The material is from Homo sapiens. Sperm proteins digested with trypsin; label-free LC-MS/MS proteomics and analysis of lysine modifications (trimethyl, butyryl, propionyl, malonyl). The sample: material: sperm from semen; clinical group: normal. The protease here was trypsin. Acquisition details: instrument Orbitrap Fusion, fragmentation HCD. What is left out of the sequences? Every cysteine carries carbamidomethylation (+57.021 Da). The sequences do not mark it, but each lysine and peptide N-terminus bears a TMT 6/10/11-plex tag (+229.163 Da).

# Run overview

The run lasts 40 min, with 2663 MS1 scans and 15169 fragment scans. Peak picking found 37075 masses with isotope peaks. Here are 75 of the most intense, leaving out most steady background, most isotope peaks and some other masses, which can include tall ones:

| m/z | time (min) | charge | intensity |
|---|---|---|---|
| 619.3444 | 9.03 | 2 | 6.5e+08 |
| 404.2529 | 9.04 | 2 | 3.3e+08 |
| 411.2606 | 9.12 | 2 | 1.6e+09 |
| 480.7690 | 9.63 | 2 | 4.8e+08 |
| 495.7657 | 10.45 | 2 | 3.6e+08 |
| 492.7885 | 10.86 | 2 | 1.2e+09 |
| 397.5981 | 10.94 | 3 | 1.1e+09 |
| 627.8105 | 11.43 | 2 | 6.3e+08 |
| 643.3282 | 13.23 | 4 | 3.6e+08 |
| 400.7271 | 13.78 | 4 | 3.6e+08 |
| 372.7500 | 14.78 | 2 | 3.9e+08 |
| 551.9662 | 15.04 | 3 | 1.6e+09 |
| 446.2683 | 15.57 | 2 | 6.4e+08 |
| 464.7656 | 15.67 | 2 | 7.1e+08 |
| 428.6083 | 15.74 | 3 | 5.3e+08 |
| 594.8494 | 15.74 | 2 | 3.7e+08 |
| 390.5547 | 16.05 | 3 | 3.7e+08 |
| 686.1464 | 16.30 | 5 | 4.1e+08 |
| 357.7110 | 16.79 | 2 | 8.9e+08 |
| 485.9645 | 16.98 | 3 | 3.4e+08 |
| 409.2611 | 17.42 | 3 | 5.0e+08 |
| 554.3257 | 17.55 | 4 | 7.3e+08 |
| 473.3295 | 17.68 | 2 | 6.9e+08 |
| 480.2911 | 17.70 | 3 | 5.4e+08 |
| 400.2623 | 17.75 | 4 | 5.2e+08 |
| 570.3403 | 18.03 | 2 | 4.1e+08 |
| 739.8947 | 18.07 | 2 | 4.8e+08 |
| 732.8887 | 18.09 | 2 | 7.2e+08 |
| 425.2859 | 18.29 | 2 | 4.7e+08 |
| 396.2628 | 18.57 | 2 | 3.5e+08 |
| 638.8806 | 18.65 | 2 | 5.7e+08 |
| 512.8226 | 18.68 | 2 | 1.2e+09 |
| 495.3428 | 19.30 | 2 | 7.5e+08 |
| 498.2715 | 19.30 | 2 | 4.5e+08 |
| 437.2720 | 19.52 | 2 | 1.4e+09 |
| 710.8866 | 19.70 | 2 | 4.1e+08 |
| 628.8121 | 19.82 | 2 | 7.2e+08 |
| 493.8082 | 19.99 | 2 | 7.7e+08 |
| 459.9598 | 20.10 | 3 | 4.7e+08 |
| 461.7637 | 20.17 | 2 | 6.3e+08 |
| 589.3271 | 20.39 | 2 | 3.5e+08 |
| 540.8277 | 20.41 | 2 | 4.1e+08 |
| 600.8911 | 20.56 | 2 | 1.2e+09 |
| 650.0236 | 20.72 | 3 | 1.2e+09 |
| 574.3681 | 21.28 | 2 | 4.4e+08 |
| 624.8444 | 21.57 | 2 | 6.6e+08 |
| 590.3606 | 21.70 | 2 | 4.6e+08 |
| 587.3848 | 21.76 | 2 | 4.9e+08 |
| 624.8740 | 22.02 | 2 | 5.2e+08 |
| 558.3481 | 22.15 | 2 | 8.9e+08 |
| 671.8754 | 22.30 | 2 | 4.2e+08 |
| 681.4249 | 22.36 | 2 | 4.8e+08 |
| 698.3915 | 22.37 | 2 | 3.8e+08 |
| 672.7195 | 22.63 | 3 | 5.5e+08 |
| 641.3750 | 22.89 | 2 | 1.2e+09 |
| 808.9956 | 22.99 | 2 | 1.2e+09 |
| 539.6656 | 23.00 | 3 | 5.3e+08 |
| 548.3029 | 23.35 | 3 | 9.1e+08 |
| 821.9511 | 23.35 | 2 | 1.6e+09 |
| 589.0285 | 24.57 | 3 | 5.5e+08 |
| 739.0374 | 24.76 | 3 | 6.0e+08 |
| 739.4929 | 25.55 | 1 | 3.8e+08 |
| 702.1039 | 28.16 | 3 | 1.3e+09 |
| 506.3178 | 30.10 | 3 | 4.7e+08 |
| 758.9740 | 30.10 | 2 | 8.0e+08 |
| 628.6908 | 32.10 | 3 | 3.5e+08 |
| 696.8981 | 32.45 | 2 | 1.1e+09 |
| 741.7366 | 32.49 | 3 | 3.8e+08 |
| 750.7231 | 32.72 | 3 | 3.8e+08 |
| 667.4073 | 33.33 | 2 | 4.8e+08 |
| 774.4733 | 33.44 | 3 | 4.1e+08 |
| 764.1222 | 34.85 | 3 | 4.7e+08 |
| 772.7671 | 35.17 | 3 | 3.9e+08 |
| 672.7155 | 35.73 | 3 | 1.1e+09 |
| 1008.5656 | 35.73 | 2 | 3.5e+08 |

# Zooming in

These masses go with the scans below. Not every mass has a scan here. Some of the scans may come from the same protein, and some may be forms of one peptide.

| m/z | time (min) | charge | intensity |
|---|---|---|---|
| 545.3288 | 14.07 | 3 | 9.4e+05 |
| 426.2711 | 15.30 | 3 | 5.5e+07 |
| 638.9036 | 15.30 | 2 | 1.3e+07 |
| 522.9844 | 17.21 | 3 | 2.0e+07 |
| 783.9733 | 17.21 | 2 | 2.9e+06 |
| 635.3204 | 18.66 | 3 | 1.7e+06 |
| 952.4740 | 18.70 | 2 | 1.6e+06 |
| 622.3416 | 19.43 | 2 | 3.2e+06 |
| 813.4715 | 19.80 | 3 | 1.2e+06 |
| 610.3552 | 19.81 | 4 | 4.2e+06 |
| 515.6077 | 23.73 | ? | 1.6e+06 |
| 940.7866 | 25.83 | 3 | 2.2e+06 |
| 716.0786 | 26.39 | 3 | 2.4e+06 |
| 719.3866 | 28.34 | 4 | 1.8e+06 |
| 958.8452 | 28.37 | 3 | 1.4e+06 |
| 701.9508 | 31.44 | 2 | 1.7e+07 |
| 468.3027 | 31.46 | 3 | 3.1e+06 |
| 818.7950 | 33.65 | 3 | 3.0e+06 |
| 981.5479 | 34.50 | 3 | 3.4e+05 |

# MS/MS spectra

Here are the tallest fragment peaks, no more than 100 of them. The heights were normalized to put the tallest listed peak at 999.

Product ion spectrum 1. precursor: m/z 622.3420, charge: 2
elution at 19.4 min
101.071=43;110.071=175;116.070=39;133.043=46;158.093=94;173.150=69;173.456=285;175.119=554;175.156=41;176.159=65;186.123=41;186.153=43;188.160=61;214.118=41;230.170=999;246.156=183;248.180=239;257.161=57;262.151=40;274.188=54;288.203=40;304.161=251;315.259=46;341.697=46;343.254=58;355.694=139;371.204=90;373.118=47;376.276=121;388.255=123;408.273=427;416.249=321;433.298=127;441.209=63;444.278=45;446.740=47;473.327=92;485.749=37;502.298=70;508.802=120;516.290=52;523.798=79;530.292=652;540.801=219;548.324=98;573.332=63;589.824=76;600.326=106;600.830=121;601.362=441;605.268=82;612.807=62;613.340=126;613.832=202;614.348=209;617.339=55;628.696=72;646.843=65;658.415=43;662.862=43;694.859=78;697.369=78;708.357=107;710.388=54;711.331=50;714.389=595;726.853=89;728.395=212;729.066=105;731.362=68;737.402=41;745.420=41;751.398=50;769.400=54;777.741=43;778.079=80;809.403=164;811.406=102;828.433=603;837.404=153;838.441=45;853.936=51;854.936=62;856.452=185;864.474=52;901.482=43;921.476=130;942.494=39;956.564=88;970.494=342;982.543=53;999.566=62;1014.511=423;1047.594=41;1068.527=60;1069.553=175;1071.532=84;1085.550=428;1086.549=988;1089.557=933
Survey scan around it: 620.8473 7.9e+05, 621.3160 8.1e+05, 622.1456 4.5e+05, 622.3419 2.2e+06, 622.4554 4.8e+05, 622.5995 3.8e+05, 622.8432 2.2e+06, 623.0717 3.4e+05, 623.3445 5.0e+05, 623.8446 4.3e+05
Top candidate: WNPTQNVR
Estimated confidence: very strong, 99%
Also possible: none
From: Ubiquitin-conjugating enzyme E2 R2 (UBE2R2, Q712K3) (or a close relative)
Assignments: 230.170 intact tag, 530.292 b2, 828.433 y7, 714.389 y6, 175.119 y1, 970.494 b6, 416.249 b1, 728.395 b4, 613.832 prec-NH3²⁺, 856.452 b5, 613.340 prec-H2O²⁺, 388.255 a1, 811.406 y7-NH3, 158.093 y1-NH3, 371.204 y3-NH3, 697.369 y6-NH3, 502.298 a2, 441.209 int NPTQ, 257.161 y2-NH3, 617.339 y5, 274.188 y2, 710.388 b4-H2O, 516.290 y4, 838.441 b5-H2O, 101.071 imm(Q), 942.494 a6

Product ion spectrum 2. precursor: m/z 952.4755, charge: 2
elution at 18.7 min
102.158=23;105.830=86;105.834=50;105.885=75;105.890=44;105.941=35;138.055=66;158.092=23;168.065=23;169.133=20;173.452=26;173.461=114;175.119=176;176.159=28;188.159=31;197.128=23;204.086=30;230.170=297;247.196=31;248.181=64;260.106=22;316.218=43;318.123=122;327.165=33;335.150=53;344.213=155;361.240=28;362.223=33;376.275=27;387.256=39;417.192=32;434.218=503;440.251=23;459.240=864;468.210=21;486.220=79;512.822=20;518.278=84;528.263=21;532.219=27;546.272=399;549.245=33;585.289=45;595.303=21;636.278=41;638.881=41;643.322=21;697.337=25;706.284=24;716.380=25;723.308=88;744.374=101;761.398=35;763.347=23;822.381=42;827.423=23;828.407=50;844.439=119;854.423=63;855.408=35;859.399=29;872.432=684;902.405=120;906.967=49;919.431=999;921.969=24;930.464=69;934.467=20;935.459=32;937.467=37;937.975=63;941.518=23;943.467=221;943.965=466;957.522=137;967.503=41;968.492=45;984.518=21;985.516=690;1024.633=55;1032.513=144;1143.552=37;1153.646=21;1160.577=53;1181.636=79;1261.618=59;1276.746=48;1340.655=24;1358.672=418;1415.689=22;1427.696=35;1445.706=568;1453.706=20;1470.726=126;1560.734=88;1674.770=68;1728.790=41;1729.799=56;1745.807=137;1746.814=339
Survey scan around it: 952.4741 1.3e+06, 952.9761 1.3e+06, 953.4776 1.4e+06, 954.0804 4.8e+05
Top candidate: NDSPTQIPVSSDVCR
Estimated confidence: very strong, 99%
Also possible: none
From: TBC1 domain family member 15 (TBC1D15, Q8TC07)
Assignments: 919.431 y8, 459.240 b2, 985.516 b7, 872.432 b6, 1445.706 y13, 434.218 y3, 943.965 prec-NH3²⁺, 1358.672 y12, 546.272 b3, 230.170 intact tag, 943.467 prec-H2O²⁺, 175.119 y1, 344.213 b1, 1032.513 y9, 957.522 a7, 1470.726 b12, 318.123 y2-NH3, 902.405 y8-NH3, 844.439 a6, 744.374 b5, 1560.734 y14, 723.308 y6, 518.278 a3, 486.220 int PVSSD, 1181.636 b9, 854.423 b6-H2O, 1261.618 y11, 1160.577 y10, 335.150 y2, 968.492 b7-NH3, 585.289 int PVSSDV, 316.218 a1, 822.381 y7, 967.503 b7-H2O, 636.278 y5, 1143.552 y10-NH3, 855.408 b6-NH3, 1427.696 y13-H2O, 549.245 y4, 327.165 int PTQ, 417.192 y3-NH3, 532.219 y4-NH3, 716.380 a5, 1340.655 y12-H2O, 706.284 y6-NH3, 197.128 int PV, 158.092 y1-NH3, 440.251 int PTQI, 260.106 int VC, 528.263 b3-H2O, 643.322 b4, 1153.646 a9, 169.133 int PV-CO, 1453.706 b12-NH3

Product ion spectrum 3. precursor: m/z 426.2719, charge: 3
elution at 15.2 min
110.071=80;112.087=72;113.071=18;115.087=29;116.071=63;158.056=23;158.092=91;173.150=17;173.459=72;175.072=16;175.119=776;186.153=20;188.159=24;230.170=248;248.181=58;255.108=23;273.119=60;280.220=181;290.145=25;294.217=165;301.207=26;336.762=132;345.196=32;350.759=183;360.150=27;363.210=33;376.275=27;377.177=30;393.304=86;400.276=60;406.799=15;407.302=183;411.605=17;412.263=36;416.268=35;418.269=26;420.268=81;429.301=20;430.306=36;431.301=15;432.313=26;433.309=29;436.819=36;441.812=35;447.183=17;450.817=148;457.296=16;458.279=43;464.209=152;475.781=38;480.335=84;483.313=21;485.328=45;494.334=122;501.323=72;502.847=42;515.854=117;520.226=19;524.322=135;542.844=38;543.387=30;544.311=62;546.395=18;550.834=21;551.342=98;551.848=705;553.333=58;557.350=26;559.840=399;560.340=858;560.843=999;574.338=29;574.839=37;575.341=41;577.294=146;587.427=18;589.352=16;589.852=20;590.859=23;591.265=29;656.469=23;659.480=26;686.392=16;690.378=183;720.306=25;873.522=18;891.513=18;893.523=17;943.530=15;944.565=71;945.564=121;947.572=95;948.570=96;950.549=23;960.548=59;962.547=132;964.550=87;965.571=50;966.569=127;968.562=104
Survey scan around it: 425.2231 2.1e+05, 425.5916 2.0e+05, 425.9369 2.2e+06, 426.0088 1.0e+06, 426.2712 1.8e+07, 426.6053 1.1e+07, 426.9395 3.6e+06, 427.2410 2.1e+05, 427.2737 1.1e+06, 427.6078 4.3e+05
Top candidate: KLLSSDR
Estimated confidence: weak, 50%
Also possible: KIISSDR - weak, 50%
Leucine and isoleucine cannot be told apart here.
From: Importin subunit alpha-4 (KPNA3, O00505) (or a close relative)
Assignments, taking the likeliest candidate: 175.119 y1, 551.848 b6²⁺, 230.170 intact tag, 350.759 b2²⁺, 407.302 b3²⁺, 690.378 y6, 294.217 b1²⁺, 464.209 y4, 450.817 b4²⁺, 577.294 y5, 494.334 b5²⁺, 158.092 y1-NH3, 420.268 prec-H2O³⁺, 112.087 imm(R-NH3), 273.119 y2-NH3, 485.328 b5-H2O²⁺, 542.844 b6-H2O²⁺, 441.812 b4-H2O²⁺, 377.177 y3, 360.150 y3-NH3, 290.145 y2, 587.427 b1, 447.183 y4-NH3

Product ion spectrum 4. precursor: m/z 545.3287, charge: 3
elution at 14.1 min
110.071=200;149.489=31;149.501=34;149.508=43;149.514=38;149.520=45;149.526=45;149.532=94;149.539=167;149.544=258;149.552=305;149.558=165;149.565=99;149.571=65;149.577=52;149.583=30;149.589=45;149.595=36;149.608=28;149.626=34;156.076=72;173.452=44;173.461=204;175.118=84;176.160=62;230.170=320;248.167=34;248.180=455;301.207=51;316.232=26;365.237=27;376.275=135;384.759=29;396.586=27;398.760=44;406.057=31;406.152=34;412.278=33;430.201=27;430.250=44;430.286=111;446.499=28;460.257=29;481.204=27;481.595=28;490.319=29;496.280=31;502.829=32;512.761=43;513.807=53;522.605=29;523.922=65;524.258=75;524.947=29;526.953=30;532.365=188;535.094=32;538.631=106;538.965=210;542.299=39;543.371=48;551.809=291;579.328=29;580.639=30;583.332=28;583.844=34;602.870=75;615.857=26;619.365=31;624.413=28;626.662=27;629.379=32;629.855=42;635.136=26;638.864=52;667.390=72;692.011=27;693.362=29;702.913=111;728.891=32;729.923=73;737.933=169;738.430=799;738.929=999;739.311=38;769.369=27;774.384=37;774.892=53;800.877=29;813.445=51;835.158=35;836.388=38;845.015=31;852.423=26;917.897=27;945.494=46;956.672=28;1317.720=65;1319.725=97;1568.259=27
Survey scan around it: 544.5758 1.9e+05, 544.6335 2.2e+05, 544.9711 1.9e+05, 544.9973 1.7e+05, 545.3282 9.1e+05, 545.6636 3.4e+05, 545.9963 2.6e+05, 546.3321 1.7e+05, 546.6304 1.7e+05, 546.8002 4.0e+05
Top candidate: AEAEKDGVK
Estimated confidence: strong, 90%
Also possible: none
From: Ubiquitin-conjugating enzyme E2 R2 (UBE2R2, Q712K3)
Assignments: 230.170 intact tag, 551.809 b6²⁺, 532.365 y3, 376.275 y1, 602.870 y7²⁺, 667.390 y8²⁺, 301.207 b1, 430.250 b2, 629.855 b8²⁺, 502.829 y5²⁺, 629.379 y4-H2O

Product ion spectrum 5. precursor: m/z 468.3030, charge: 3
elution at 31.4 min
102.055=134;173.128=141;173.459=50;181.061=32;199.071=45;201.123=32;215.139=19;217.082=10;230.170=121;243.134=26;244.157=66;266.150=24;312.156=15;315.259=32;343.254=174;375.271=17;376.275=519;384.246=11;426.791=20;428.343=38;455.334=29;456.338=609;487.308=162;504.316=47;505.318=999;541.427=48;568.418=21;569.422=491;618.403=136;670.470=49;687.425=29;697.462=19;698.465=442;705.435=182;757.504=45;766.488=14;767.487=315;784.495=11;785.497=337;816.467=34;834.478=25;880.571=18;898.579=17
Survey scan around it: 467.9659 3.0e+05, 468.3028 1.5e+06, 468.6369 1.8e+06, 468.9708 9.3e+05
Top candidate: LLIESLEK
Estimated confidence: very strong, 99%
Also possible: none
From: TBC1 domain family member 15 (TBC1D15, Q8TC07)
Assignments: 505.318 y2, 456.338 b2, 376.275 y1, 569.422 b3, 698.465 b4, 785.497 b5, 767.487 b5-H2O, 705.435 y4, 343.254 b1, 487.308 y2-H2O, 173.128 int SL-CO, 618.403 y3, 102.055 imm(E), 230.170 intact tag, 244.157 y2-H2O²⁺, 670.470 a4, 541.427 a3, 199.071 int ES-H2O, 757.504 a5, 428.343 a2, 816.467 y5-H2O, 315.259 a1, 201.123 int SL, 687.425 y4-H2O, 243.134 int IE, 834.478 y5, 215.139 int IE-CO, 880.571 b6-H2O, 898.579 b6, 217.082 int ES

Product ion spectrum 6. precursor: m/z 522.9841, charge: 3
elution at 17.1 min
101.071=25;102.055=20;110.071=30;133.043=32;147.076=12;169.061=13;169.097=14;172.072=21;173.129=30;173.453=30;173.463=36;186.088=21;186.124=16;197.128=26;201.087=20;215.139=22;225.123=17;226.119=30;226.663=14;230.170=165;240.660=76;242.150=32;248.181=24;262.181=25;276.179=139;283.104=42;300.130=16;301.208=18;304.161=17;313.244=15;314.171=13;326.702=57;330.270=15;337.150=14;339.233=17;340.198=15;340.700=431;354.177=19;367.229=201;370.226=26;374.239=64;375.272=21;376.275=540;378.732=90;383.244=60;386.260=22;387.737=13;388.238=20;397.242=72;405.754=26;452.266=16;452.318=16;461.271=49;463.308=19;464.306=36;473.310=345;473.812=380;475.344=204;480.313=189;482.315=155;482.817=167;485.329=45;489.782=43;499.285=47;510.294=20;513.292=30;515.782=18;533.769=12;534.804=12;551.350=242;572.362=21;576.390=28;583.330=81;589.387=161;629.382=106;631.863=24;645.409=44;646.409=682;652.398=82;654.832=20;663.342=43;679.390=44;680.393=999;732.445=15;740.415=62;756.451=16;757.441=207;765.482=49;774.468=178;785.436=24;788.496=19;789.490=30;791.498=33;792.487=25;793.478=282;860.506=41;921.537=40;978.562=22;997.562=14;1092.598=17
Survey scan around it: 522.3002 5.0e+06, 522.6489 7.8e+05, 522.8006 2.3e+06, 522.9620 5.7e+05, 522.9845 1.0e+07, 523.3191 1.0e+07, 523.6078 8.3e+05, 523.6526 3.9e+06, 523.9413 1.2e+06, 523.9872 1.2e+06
Top candidate: HLAEIQGNVK
Estimated confidence: very strong, 99%
Also possible: none
From: Testis-specific gene 10 protein (TSGA10, Q9BZW7)
Assignments: 680.393 b4, 646.409 y4, 376.275 y1, 340.700 b4²⁺, 793.478 b5, 551.350 b3, 757.441 y5-NH3, 475.344 y2, 367.229 b1, 480.313 b2, 774.468 y5, 230.170 intact tag, 589.387 y3, 276.179 b3²⁺, 629.382 y4-NH3, 652.398 a4, 240.660 b2²⁺, 397.242 b5²⁺, 765.482 a5, 461.271 b6²⁺, 489.782 b7²⁺, 921.537 b6, 242.150 int IQ, 110.071 imm(H), 101.071 imm(Q), 978.562 b7, 172.072 int GN, 186.088 int QG, 572.362 y3-NH3, 201.087 int AE, 102.055 imm(E), 388.238 b5-H2O²⁺, 1092.598 b8, 339.233 a1, 452.266 b6-H2O²⁺, 452.318 a2, 300.130 int QGN, 314.171 int LAE, 387.737 y5²⁺

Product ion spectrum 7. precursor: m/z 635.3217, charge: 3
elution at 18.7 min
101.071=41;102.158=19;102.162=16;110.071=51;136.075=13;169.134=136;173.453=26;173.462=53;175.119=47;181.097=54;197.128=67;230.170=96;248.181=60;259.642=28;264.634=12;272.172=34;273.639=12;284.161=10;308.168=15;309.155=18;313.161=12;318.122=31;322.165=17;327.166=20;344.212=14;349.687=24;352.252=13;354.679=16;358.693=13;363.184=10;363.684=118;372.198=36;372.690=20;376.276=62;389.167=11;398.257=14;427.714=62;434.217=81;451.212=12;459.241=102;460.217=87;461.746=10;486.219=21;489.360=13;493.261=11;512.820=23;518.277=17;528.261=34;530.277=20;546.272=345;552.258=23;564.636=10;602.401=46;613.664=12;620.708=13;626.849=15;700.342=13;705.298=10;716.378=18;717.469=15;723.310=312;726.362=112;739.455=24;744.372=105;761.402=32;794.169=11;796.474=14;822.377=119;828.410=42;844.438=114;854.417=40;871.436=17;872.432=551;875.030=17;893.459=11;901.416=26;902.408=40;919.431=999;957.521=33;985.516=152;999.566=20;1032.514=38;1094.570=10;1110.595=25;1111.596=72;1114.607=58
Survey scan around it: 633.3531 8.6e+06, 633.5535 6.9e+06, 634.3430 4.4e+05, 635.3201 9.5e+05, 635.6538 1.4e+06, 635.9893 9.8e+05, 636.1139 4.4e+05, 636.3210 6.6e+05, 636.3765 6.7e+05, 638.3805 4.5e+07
The same neutral mass as scan 2, at another charge and at about the same time. The peaks in common include that scan's b6, b7, y1, y3, y6, y7, y8 and y9.
Top candidate: NDSPTQIPVSSDVCR
Estimated confidence: strong, 90%
Also possible: none
From: TBC1 domain family member 15 (TBC1D15, Q8TC07)
Assignments: 919.431 y8, 872.432 b6, 546.272 b3, 723.310 y6, 985.516 b7, 169.134 int PV-CO, 822.377 y7, 844.438 a6, 726.362 b5-H2O, 744.372 b5, 459.241 b2, 230.170 intact tag, 460.217 y8²⁺, 434.217 y3, 197.128 int PV, 175.119 y1, 101.071 imm(Q), 854.417 b6-H2O, 902.408 y8-NH3, 1032.514 y9, 528.261 b3-H2O, 957.521 a7, 318.122 y2-NH3, 901.416 y8-H2O, 486.219 int PVSSD, 327.166 int PTQ, 309.155 int PTQ-H2O, 716.378 a5, 518.277 a3, 344.212 b1, 451.212 y8-H2O²⁺, 389.167 int VSSD, 705.298 y6-H2O, 284.161 int PVS

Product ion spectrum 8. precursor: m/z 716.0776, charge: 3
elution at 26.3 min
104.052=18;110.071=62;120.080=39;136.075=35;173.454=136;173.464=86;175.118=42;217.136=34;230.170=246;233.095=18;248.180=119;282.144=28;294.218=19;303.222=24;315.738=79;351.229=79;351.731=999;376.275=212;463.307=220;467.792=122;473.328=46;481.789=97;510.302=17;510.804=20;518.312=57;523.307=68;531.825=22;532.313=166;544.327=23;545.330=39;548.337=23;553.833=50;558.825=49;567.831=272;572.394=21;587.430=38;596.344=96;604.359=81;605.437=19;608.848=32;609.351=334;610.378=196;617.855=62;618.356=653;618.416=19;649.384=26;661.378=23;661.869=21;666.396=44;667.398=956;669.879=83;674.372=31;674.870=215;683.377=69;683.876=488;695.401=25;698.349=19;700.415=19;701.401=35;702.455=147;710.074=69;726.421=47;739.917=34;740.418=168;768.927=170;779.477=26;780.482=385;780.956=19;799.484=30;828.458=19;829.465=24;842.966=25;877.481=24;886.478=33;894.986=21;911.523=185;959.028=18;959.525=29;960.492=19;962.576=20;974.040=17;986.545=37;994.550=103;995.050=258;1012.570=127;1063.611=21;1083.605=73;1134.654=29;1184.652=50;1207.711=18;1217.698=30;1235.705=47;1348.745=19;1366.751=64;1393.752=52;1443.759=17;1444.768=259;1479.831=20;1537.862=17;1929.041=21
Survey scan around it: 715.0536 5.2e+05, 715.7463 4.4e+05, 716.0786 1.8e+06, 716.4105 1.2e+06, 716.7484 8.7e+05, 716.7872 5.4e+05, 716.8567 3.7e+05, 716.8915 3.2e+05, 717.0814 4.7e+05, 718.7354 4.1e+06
Top candidate: KDPYTATMIGFSK
Estimated confidence: very strong, 99%
Also possible: none
From: TBC1 domain family member 15 (TBC1D15, Q8TC07)
Assignments: 351.731 b2²⁺, 667.398 y4, 618.356 b7²⁺, 683.876 b8²⁺, 780.482 y5, 609.351 b7-H2O²⁺, 567.831 b6²⁺, 1444.768 y11, 230.170 intact tag, 463.307 y2, 674.870 b8-H2O²⁺, 376.275 y1, 610.378 y3, 911.523 y6, 768.927 b10²⁺, 740.418 b9²⁺, 532.313 b5²⁺, 702.455 b2, 1012.570 y7, 994.550 y7-H2O, 481.789 b4²⁺, 1083.605 y8, 710.074 prec-H2O³⁺, 523.307 b5-H2O²⁺, 1366.751 b8, 1184.652 y9, 558.825 b6-H2O²⁺, 1235.705 b7, 120.080 imm(F), 587.430 b1, 136.075 imm(Y), 1217.698 b7-H2O, 1134.654 b6, 649.384 y4-H2O, 1063.611 b5, 962.576 b4, 1479.831 b9, 294.218 b1²⁺, 1348.745 b8-H2O, 104.052 imm(M), 1207.711 a7, 233.095 int TM

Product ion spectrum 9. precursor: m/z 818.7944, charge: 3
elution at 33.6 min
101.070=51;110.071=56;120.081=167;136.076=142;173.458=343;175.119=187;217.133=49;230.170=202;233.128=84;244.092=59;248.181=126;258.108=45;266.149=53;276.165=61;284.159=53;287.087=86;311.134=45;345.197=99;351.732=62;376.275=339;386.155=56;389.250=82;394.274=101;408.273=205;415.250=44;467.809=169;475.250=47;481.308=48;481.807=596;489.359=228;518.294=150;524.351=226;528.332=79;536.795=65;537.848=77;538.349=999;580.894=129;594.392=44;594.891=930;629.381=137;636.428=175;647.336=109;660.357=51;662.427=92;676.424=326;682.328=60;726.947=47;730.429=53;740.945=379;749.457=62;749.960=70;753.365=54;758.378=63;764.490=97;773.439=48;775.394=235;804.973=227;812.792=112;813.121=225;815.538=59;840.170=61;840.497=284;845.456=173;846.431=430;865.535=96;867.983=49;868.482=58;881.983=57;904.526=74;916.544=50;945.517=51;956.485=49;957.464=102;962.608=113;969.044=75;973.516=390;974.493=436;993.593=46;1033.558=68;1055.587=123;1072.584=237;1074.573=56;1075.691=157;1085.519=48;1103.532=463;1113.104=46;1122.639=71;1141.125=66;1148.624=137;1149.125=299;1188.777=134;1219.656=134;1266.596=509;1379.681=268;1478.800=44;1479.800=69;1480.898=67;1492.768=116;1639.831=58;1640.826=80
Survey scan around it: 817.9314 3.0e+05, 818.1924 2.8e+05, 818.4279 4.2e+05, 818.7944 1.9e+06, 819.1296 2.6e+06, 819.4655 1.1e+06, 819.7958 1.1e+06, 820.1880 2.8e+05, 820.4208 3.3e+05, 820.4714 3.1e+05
Top candidate: DKIFLLYEQAQEEITR
Estimated confidence: very strong, 99%
Also possible: none
From: Testis-specific gene 10 protein (TSGA10, Q9BZW7)
Assignments: 538.349 b5²⁺, 594.891 b6²⁺, 481.807 b4²⁺, 1266.596 y10, 1103.532 y9, 974.493 y8, 846.431 y7, 740.945 b8²⁺, 676.424 b7²⁺, 840.497 b10²⁺, 1379.681 y11, 775.394 y6, 804.973 b9²⁺, 813.121 prec-NH3³⁺, 408.273 b3²⁺, 230.170 intact tag, 175.119 y1, 120.081 imm(F), 1075.691 b5, 518.294 y4, 136.076 imm(Y), 1188.777 b6, 1055.587 y15²⁺, 1492.768 y12, 962.608 b4, 812.792 prec-H2O³⁺, 647.336 y5, 957.464 y8-NH3, 345.197 b1, 389.250 y3, 1640.826 y13 isotope, 969.044 b12²⁺, 904.526 b11²⁺, 1033.558 b13²⁺, 351.732 b2²⁺, 276.165 y2, 815.538 b3, 1639.831 y13, 101.070 imm(Q), 956.485 y8-H2O, 1085.519 y9-H2O, 258.108 int EQ

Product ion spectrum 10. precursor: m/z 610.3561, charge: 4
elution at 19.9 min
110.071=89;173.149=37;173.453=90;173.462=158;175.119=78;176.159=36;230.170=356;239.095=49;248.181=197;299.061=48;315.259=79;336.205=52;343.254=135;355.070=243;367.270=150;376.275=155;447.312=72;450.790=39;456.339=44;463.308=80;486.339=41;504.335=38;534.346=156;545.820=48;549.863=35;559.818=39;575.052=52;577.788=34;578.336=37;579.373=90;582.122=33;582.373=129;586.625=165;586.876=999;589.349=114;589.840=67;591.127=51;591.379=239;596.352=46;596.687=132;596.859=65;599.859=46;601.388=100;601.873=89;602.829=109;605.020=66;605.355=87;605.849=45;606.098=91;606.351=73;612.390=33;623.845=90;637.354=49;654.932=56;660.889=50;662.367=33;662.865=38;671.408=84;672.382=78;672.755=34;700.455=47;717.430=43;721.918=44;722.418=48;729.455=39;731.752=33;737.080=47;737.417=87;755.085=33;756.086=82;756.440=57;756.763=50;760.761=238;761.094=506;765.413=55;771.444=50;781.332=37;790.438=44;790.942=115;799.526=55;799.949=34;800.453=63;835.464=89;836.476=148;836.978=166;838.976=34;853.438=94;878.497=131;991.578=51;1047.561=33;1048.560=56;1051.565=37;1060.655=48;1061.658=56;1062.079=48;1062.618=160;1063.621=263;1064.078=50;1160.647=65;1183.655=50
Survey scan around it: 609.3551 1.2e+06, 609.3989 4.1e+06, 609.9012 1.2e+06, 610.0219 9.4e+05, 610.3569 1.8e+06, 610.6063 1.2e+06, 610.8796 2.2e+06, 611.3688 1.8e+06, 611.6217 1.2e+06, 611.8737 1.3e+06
Top candidate: EKECLQACLDKK
Estimated confidence: strong, 90%
Also possible: none
From: Testis-specific gene 10 protein (TSGA10, Q9BZW7)
Assignments: 230.170 intact tag, 376.275 y1, 367.270 y2²⁺, 853.438 b10²⁺, 606.098 prec-NH3⁴⁺, 623.845 b6²⁺, 606.351 prec-NH3⁴⁺ isotope, 596.859 y6²⁺, 660.889 y7²⁺, 605.849 prec-H2O⁴⁺, 717.430 y8²⁺, 559.818 b5²⁺

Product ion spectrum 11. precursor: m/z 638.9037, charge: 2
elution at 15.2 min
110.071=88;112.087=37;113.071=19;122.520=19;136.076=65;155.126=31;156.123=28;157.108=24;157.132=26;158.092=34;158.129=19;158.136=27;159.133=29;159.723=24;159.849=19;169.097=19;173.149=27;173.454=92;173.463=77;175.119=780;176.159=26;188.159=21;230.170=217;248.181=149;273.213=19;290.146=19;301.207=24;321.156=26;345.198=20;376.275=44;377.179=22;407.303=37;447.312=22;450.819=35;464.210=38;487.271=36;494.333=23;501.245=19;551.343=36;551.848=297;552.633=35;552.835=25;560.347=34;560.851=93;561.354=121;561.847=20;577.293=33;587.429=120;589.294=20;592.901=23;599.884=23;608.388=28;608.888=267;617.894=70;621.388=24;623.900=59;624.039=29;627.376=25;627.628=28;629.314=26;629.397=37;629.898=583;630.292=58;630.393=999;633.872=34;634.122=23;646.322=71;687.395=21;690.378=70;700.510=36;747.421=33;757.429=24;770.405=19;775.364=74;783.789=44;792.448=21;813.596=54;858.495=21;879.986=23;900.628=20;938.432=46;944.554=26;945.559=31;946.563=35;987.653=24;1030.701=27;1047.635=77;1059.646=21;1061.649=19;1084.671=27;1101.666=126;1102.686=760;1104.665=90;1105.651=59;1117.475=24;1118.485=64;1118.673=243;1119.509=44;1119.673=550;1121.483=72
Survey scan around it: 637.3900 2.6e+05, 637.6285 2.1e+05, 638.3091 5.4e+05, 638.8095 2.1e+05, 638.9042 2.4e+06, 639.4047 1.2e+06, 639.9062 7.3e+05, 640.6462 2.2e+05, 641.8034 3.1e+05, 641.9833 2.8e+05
Top candidate: KLLSSDR
Estimated confidence: weak, 50%
Also possible: KIISSDR - weak, 50%
Leucine and isoleucine cannot be told apart here.
From: Importin subunit alpha-4 (KPNA3, O00505) (or a close relative)
Assignments, taking the likeliest candidate: 630.393 prec-NH3²⁺, 175.119 y1, 1102.686 b6, 629.898 prec-H2O²⁺, 551.848 b6²⁺, 230.170 intact tag, 587.429 b1, 690.378 y6, 813.596 b3, 464.210 y4, 112.087 imm(R-NH3), 700.510 b2, 450.819 b4²⁺, 158.092 y1-NH3, 577.293 y5, 1084.671 b6-H2O, 987.653 b5, 157.108 y1-H2O, 494.333 b5²⁺, 377.179 y3, 900.628 b4, 290.146 y2

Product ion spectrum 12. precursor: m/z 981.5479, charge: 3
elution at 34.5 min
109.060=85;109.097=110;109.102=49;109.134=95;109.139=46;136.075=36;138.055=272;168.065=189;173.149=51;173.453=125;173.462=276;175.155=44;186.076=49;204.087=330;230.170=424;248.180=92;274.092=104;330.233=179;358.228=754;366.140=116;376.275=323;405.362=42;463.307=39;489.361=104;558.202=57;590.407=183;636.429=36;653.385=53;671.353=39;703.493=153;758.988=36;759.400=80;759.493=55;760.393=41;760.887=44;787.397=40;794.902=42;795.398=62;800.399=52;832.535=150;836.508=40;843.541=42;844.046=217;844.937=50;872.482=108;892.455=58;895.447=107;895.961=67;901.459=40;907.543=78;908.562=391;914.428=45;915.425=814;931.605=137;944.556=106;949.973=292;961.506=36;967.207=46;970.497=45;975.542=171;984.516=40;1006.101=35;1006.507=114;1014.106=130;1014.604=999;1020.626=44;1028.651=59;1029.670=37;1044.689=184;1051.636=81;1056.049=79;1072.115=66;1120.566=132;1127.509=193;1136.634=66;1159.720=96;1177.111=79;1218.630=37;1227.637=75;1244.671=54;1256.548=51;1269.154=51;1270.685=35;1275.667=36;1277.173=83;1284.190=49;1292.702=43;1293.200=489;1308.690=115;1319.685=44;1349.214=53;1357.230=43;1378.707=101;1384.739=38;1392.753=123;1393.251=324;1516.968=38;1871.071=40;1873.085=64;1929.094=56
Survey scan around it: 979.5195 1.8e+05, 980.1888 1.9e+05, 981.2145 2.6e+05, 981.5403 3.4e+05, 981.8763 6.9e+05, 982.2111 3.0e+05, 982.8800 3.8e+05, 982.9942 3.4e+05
Top candidate: QPSEEDPDEGIKDLVEITLK
Estimated confidence: very strong, 99%
Also possible: none
From: Calaxin (CLXN, Q9HAE3)
Assignments: 1014.604 y14²⁺, 915.425 b6, 358.228 b1, 1293.200 y19²⁺, 230.170 intact tag, 908.562 y12²⁺, 376.275 y1, 949.973 b13²⁺, 844.046 y11²⁺, 1127.509 b8, 1044.689 y7, 590.407 y3, 330.233 a1, 975.542 prec-H2O³⁺, 703.493 y4, 832.535 y5, 931.605 y6, 1120.566 b16²⁺, 1006.507 b14²⁺, 489.361 y2, 1159.720 y8, 1177.111 b17²⁺, 1056.049 b15²⁺, 1227.637 b18²⁺, 1136.634 y16²⁺, 1072.115 y15²⁺, 892.455 b12²⁺, 558.202 int PSEED, 759.493 y9²⁺ isotope, 1244.671 y18²⁺, 800.399 b5, 1256.548 b9, 1284.190 b19²⁺, 671.353 b4, 1516.968 y9, 1218.630 b18-H2O²⁺, 1275.667 b19-NH3²⁺, 758.988 y9²⁺

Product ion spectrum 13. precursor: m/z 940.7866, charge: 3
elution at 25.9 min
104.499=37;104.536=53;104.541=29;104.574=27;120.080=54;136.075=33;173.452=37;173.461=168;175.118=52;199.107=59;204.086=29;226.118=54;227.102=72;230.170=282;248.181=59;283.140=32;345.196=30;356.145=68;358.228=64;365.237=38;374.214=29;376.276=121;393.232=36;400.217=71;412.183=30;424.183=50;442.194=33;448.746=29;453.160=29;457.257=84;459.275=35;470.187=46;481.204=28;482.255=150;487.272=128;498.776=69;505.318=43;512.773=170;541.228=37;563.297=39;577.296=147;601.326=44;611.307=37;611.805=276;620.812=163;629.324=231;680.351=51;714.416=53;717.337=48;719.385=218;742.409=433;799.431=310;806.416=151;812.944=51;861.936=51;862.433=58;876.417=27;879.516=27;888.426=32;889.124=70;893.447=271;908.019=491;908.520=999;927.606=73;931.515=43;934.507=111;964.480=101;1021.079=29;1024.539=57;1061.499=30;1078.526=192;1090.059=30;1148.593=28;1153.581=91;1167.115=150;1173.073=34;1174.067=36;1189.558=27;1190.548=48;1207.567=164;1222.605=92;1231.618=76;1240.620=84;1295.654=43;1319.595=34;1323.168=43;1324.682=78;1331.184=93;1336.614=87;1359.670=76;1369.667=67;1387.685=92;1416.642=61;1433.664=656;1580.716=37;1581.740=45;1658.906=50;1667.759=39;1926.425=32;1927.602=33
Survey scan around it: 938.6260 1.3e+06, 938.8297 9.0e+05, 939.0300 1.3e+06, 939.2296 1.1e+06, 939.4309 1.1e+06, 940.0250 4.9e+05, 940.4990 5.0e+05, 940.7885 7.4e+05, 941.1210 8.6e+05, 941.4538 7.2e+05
Top candidate: DHFLGPQESFPEENASSPFTQAR
Estimated confidence: very strong, 99%
Also possible: none
From: Protein unc-13 homolog B (UNC13B, O14795)
Assignments: 1433.664 y13, 742.409 b4, 799.431 b5, 230.170 intact tag, 611.805 b9-H2O²⁺, 893.447 y8, 629.324 b3, 719.385 y6, 1078.526 y10, 512.773 b7²⁺, 1207.567 y11, 620.812 b9²⁺, 806.416 y7, 482.255 b2, 577.296 b8²⁺, 964.480 y9, 1222.605 b9-H2O, 1387.685 b10, 1153.581 b8, 1336.614 y12, 457.257 y4-H2O, 1240.620 b9, 227.102 int PE, 400.217 b5²⁺, 356.145 int PEE, 1369.667 b10-H2O, 1416.642 y13-NH3, 199.107 int PE-CO, 1024.539 b7, 226.118 int PQ, 120.080 imm(F), 714.416 a4, 175.118 y1, 1190.548 y11-NH3, 717.337 y13²⁺, 470.187 int PEEN, 601.326 a3, 1667.759 y15, 1580.716 y14, 611.307 b3-H2O, 541.228 int PEENA, 1319.595 y12-NH3, 442.194 int PQES, 283.140 int GPQ, 345.196 b1, 412.183 int GPQE, 1061.499 y10-NH3, 374.214 y3, 448.746 b6²⁺, 1189.558 y11-H2O, 876.417 y8-NH3

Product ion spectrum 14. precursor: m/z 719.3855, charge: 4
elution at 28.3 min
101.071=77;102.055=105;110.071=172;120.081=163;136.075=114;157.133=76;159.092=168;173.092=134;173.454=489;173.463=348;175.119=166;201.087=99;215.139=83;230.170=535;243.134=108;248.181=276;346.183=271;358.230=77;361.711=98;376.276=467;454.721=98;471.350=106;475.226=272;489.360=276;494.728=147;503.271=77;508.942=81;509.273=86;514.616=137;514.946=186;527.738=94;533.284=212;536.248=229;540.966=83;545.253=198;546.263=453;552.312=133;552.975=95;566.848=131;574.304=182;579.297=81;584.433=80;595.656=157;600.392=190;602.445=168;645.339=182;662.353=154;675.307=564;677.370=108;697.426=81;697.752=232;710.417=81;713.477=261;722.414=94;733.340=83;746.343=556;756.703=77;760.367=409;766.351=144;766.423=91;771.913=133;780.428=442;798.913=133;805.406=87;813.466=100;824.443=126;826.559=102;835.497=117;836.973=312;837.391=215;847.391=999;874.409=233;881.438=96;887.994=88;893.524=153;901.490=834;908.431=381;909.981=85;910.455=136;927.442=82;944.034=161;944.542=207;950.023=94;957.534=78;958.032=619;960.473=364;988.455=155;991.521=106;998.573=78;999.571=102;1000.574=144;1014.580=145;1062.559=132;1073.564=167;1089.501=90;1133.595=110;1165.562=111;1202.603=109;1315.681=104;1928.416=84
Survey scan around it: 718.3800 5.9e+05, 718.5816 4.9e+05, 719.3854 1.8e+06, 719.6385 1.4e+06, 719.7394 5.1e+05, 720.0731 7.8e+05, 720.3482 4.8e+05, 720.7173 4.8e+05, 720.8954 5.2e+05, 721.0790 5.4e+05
Top candidate: QSEADNNTLKLELITAEAEGNR
Estimated confidence: very strong, 99%
Also possible: none
From: Testis-specific gene 10 protein (TSGA10, Q9BZW7)
Assignments: 847.391 y8, 901.490 b12²⁺, 958.032 b13²⁺, 675.307 y6, 746.343 y7, 230.170 intact tag, 546.263 y5, 780.428 b10²⁺, 760.367 b5, 960.473 y9, 836.973 b11²⁺, 475.226 y4, 346.183 y3, 713.477 int LKLE, 874.409 b6, 944.542 y15²⁺ isotope, 600.392 int KLE, 645.339 b4, 574.304 b3, 1073.564 y10, 175.119 y1, 944.034 y15²⁺, 988.455 b7, 893.524 y14²⁺, 1014.580 b14²⁺, 173.092 int TA, 771.913 b10-NH3²⁺, 243.134 int LE, 471.350 int LK, 102.055 imm(E), 1315.681 y12, 201.087 int EA, 1089.501 b8, 215.139 int TL, 584.433 int LKL, 358.230 b1, 101.071 imm(Q)

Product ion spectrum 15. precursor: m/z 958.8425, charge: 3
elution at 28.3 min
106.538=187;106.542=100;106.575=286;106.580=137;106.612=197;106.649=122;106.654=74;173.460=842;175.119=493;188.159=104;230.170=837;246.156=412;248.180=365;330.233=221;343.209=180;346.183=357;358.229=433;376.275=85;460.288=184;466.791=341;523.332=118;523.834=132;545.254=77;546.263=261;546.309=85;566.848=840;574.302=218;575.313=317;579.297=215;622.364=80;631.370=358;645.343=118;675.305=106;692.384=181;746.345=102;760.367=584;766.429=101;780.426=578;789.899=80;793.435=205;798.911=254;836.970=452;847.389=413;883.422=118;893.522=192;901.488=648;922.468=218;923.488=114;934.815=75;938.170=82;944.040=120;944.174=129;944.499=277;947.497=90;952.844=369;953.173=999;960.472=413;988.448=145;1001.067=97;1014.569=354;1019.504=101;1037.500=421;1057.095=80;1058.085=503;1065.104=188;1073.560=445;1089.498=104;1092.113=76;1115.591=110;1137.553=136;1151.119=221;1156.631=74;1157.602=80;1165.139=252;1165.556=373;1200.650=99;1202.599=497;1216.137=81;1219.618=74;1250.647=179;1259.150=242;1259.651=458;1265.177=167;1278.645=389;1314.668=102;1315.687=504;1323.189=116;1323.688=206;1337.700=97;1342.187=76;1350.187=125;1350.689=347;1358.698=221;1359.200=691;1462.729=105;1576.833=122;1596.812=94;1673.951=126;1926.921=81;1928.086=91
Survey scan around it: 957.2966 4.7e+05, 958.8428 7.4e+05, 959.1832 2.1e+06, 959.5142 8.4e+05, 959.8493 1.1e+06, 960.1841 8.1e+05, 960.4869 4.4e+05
Same neutral mass as scan 14, at another charge and at about the same time. Shared peaks include scan 14's y6, y7, y8, y9, y10, y12, y14²⁺ and y15²⁺.
Top candidate: QSEADNNTLKLELITAEAEGNR
Estimated confidence: very strong, 99%
Also possible: none
From: Testis-specific gene 10 protein (TSGA10, Q9BZW7)
Assignments: 953.173 prec-NH3³⁺, 230.170 intact tag, 901.488 b12²⁺, 760.367 b5, 780.426 b10²⁺, 1315.687 y12, 1058.085 y17²⁺, 1202.599 b9, 175.119 y1, 1259.651 y21²⁺ isotope, 836.970 b11²⁺, 1073.560 y10, 358.229 b1, 847.389 y8, 960.472 y9, 952.844 prec-H2O³⁺, 346.183 y3, 1014.569 b14²⁺, 1350.689 b21²⁺, 546.263 y5, 1165.139 b17²⁺, 1259.150 y21²⁺, 1151.119 y19²⁺, 330.233 a1, 574.302 b3, 893.522 y14²⁺, 1065.104 b15²⁺, 1250.647 y21-NH3²⁺, 1265.177 b19²⁺, 988.448 b7, 944.040 y15²⁺, 645.343 b4, 1115.591 y18²⁺, 675.305 y6, 1089.498 b8, 746.345 y7, 1200.650 b18²⁺, 1001.067 y16²⁺, 546.309 a3, 1092.113 b16-NH3²⁺, 1342.187 b21-NH3²⁺, 1156.631 b17-NH3²⁺

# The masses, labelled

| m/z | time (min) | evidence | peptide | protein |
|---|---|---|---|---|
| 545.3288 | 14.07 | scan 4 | AEAEKDGVK | UBE2R2 |
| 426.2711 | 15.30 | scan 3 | KLLSSDR (I or L uncertain) | KPNA3 (or a close relative) |
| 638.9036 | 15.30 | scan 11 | KLLSSDR (I or L uncertain) | KPNA3 (or a close relative) |
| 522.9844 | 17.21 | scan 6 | HLAEIQGNVK | TSGA10 |
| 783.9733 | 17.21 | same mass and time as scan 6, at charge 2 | HLAEIQGNVK | TSGA10 |
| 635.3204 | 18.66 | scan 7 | NDSPTQIPVSSDVCR | TBC1D15 |
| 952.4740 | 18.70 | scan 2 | NDSPTQIPVSSDVCR | TBC1D15 |
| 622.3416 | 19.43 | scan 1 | WNPTQNVR | UBE2R2 (or a close relative) |
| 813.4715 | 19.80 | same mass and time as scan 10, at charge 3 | EKECLQACLDKK | TSGA10 |
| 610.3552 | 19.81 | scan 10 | EKECLQACLDKK | TSGA10 |
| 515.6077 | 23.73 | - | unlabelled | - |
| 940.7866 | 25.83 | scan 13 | DHFLGPQESFPEENASSPFTQAR | UNC13B |
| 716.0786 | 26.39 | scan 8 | KDPYTATMIGFSK | TBC1D15 |
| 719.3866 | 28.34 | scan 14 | QSEADNNTLKLELITAEAEGNR | TSGA10 |
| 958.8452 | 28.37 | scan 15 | QSEADNNTLKLELITAEAEGNR | TSGA10 |
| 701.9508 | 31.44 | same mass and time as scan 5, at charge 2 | LLIESLEK | TBC1D15 |
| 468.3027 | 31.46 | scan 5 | LLIESLEK | TBC1D15 |
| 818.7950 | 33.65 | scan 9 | DKIFLLYEQAQEEITR | TSGA10 |
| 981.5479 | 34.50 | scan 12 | QPSEEDPDEGIKDLVEITLK | CLXN |

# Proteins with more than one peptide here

- Scans 1 and 4: 2 peptides of Ubiquitin-conjugating enzyme E2 R2 (UBE2R2, Q712K3). These scans cover residues 114-121 and 174-182 of its 238 residues. 1 of the peptides could also come from a close relative.
- Scans 2, 5, 7 and 8: 3 peptides of TBC1 domain family member 15 (TBC1D15, Q8TC07). These scans cover residues 172-179, 240-252 and 673-687 of its 691 residues.
- Scans 6, 9, 10, 14 and 15: 4 peptides of Testis-specific gene 10 protein (TSGA10, Q9BZW7). These scans cover residues 46-55, 62-77, 269-280 and 433-454 of its 698 residues.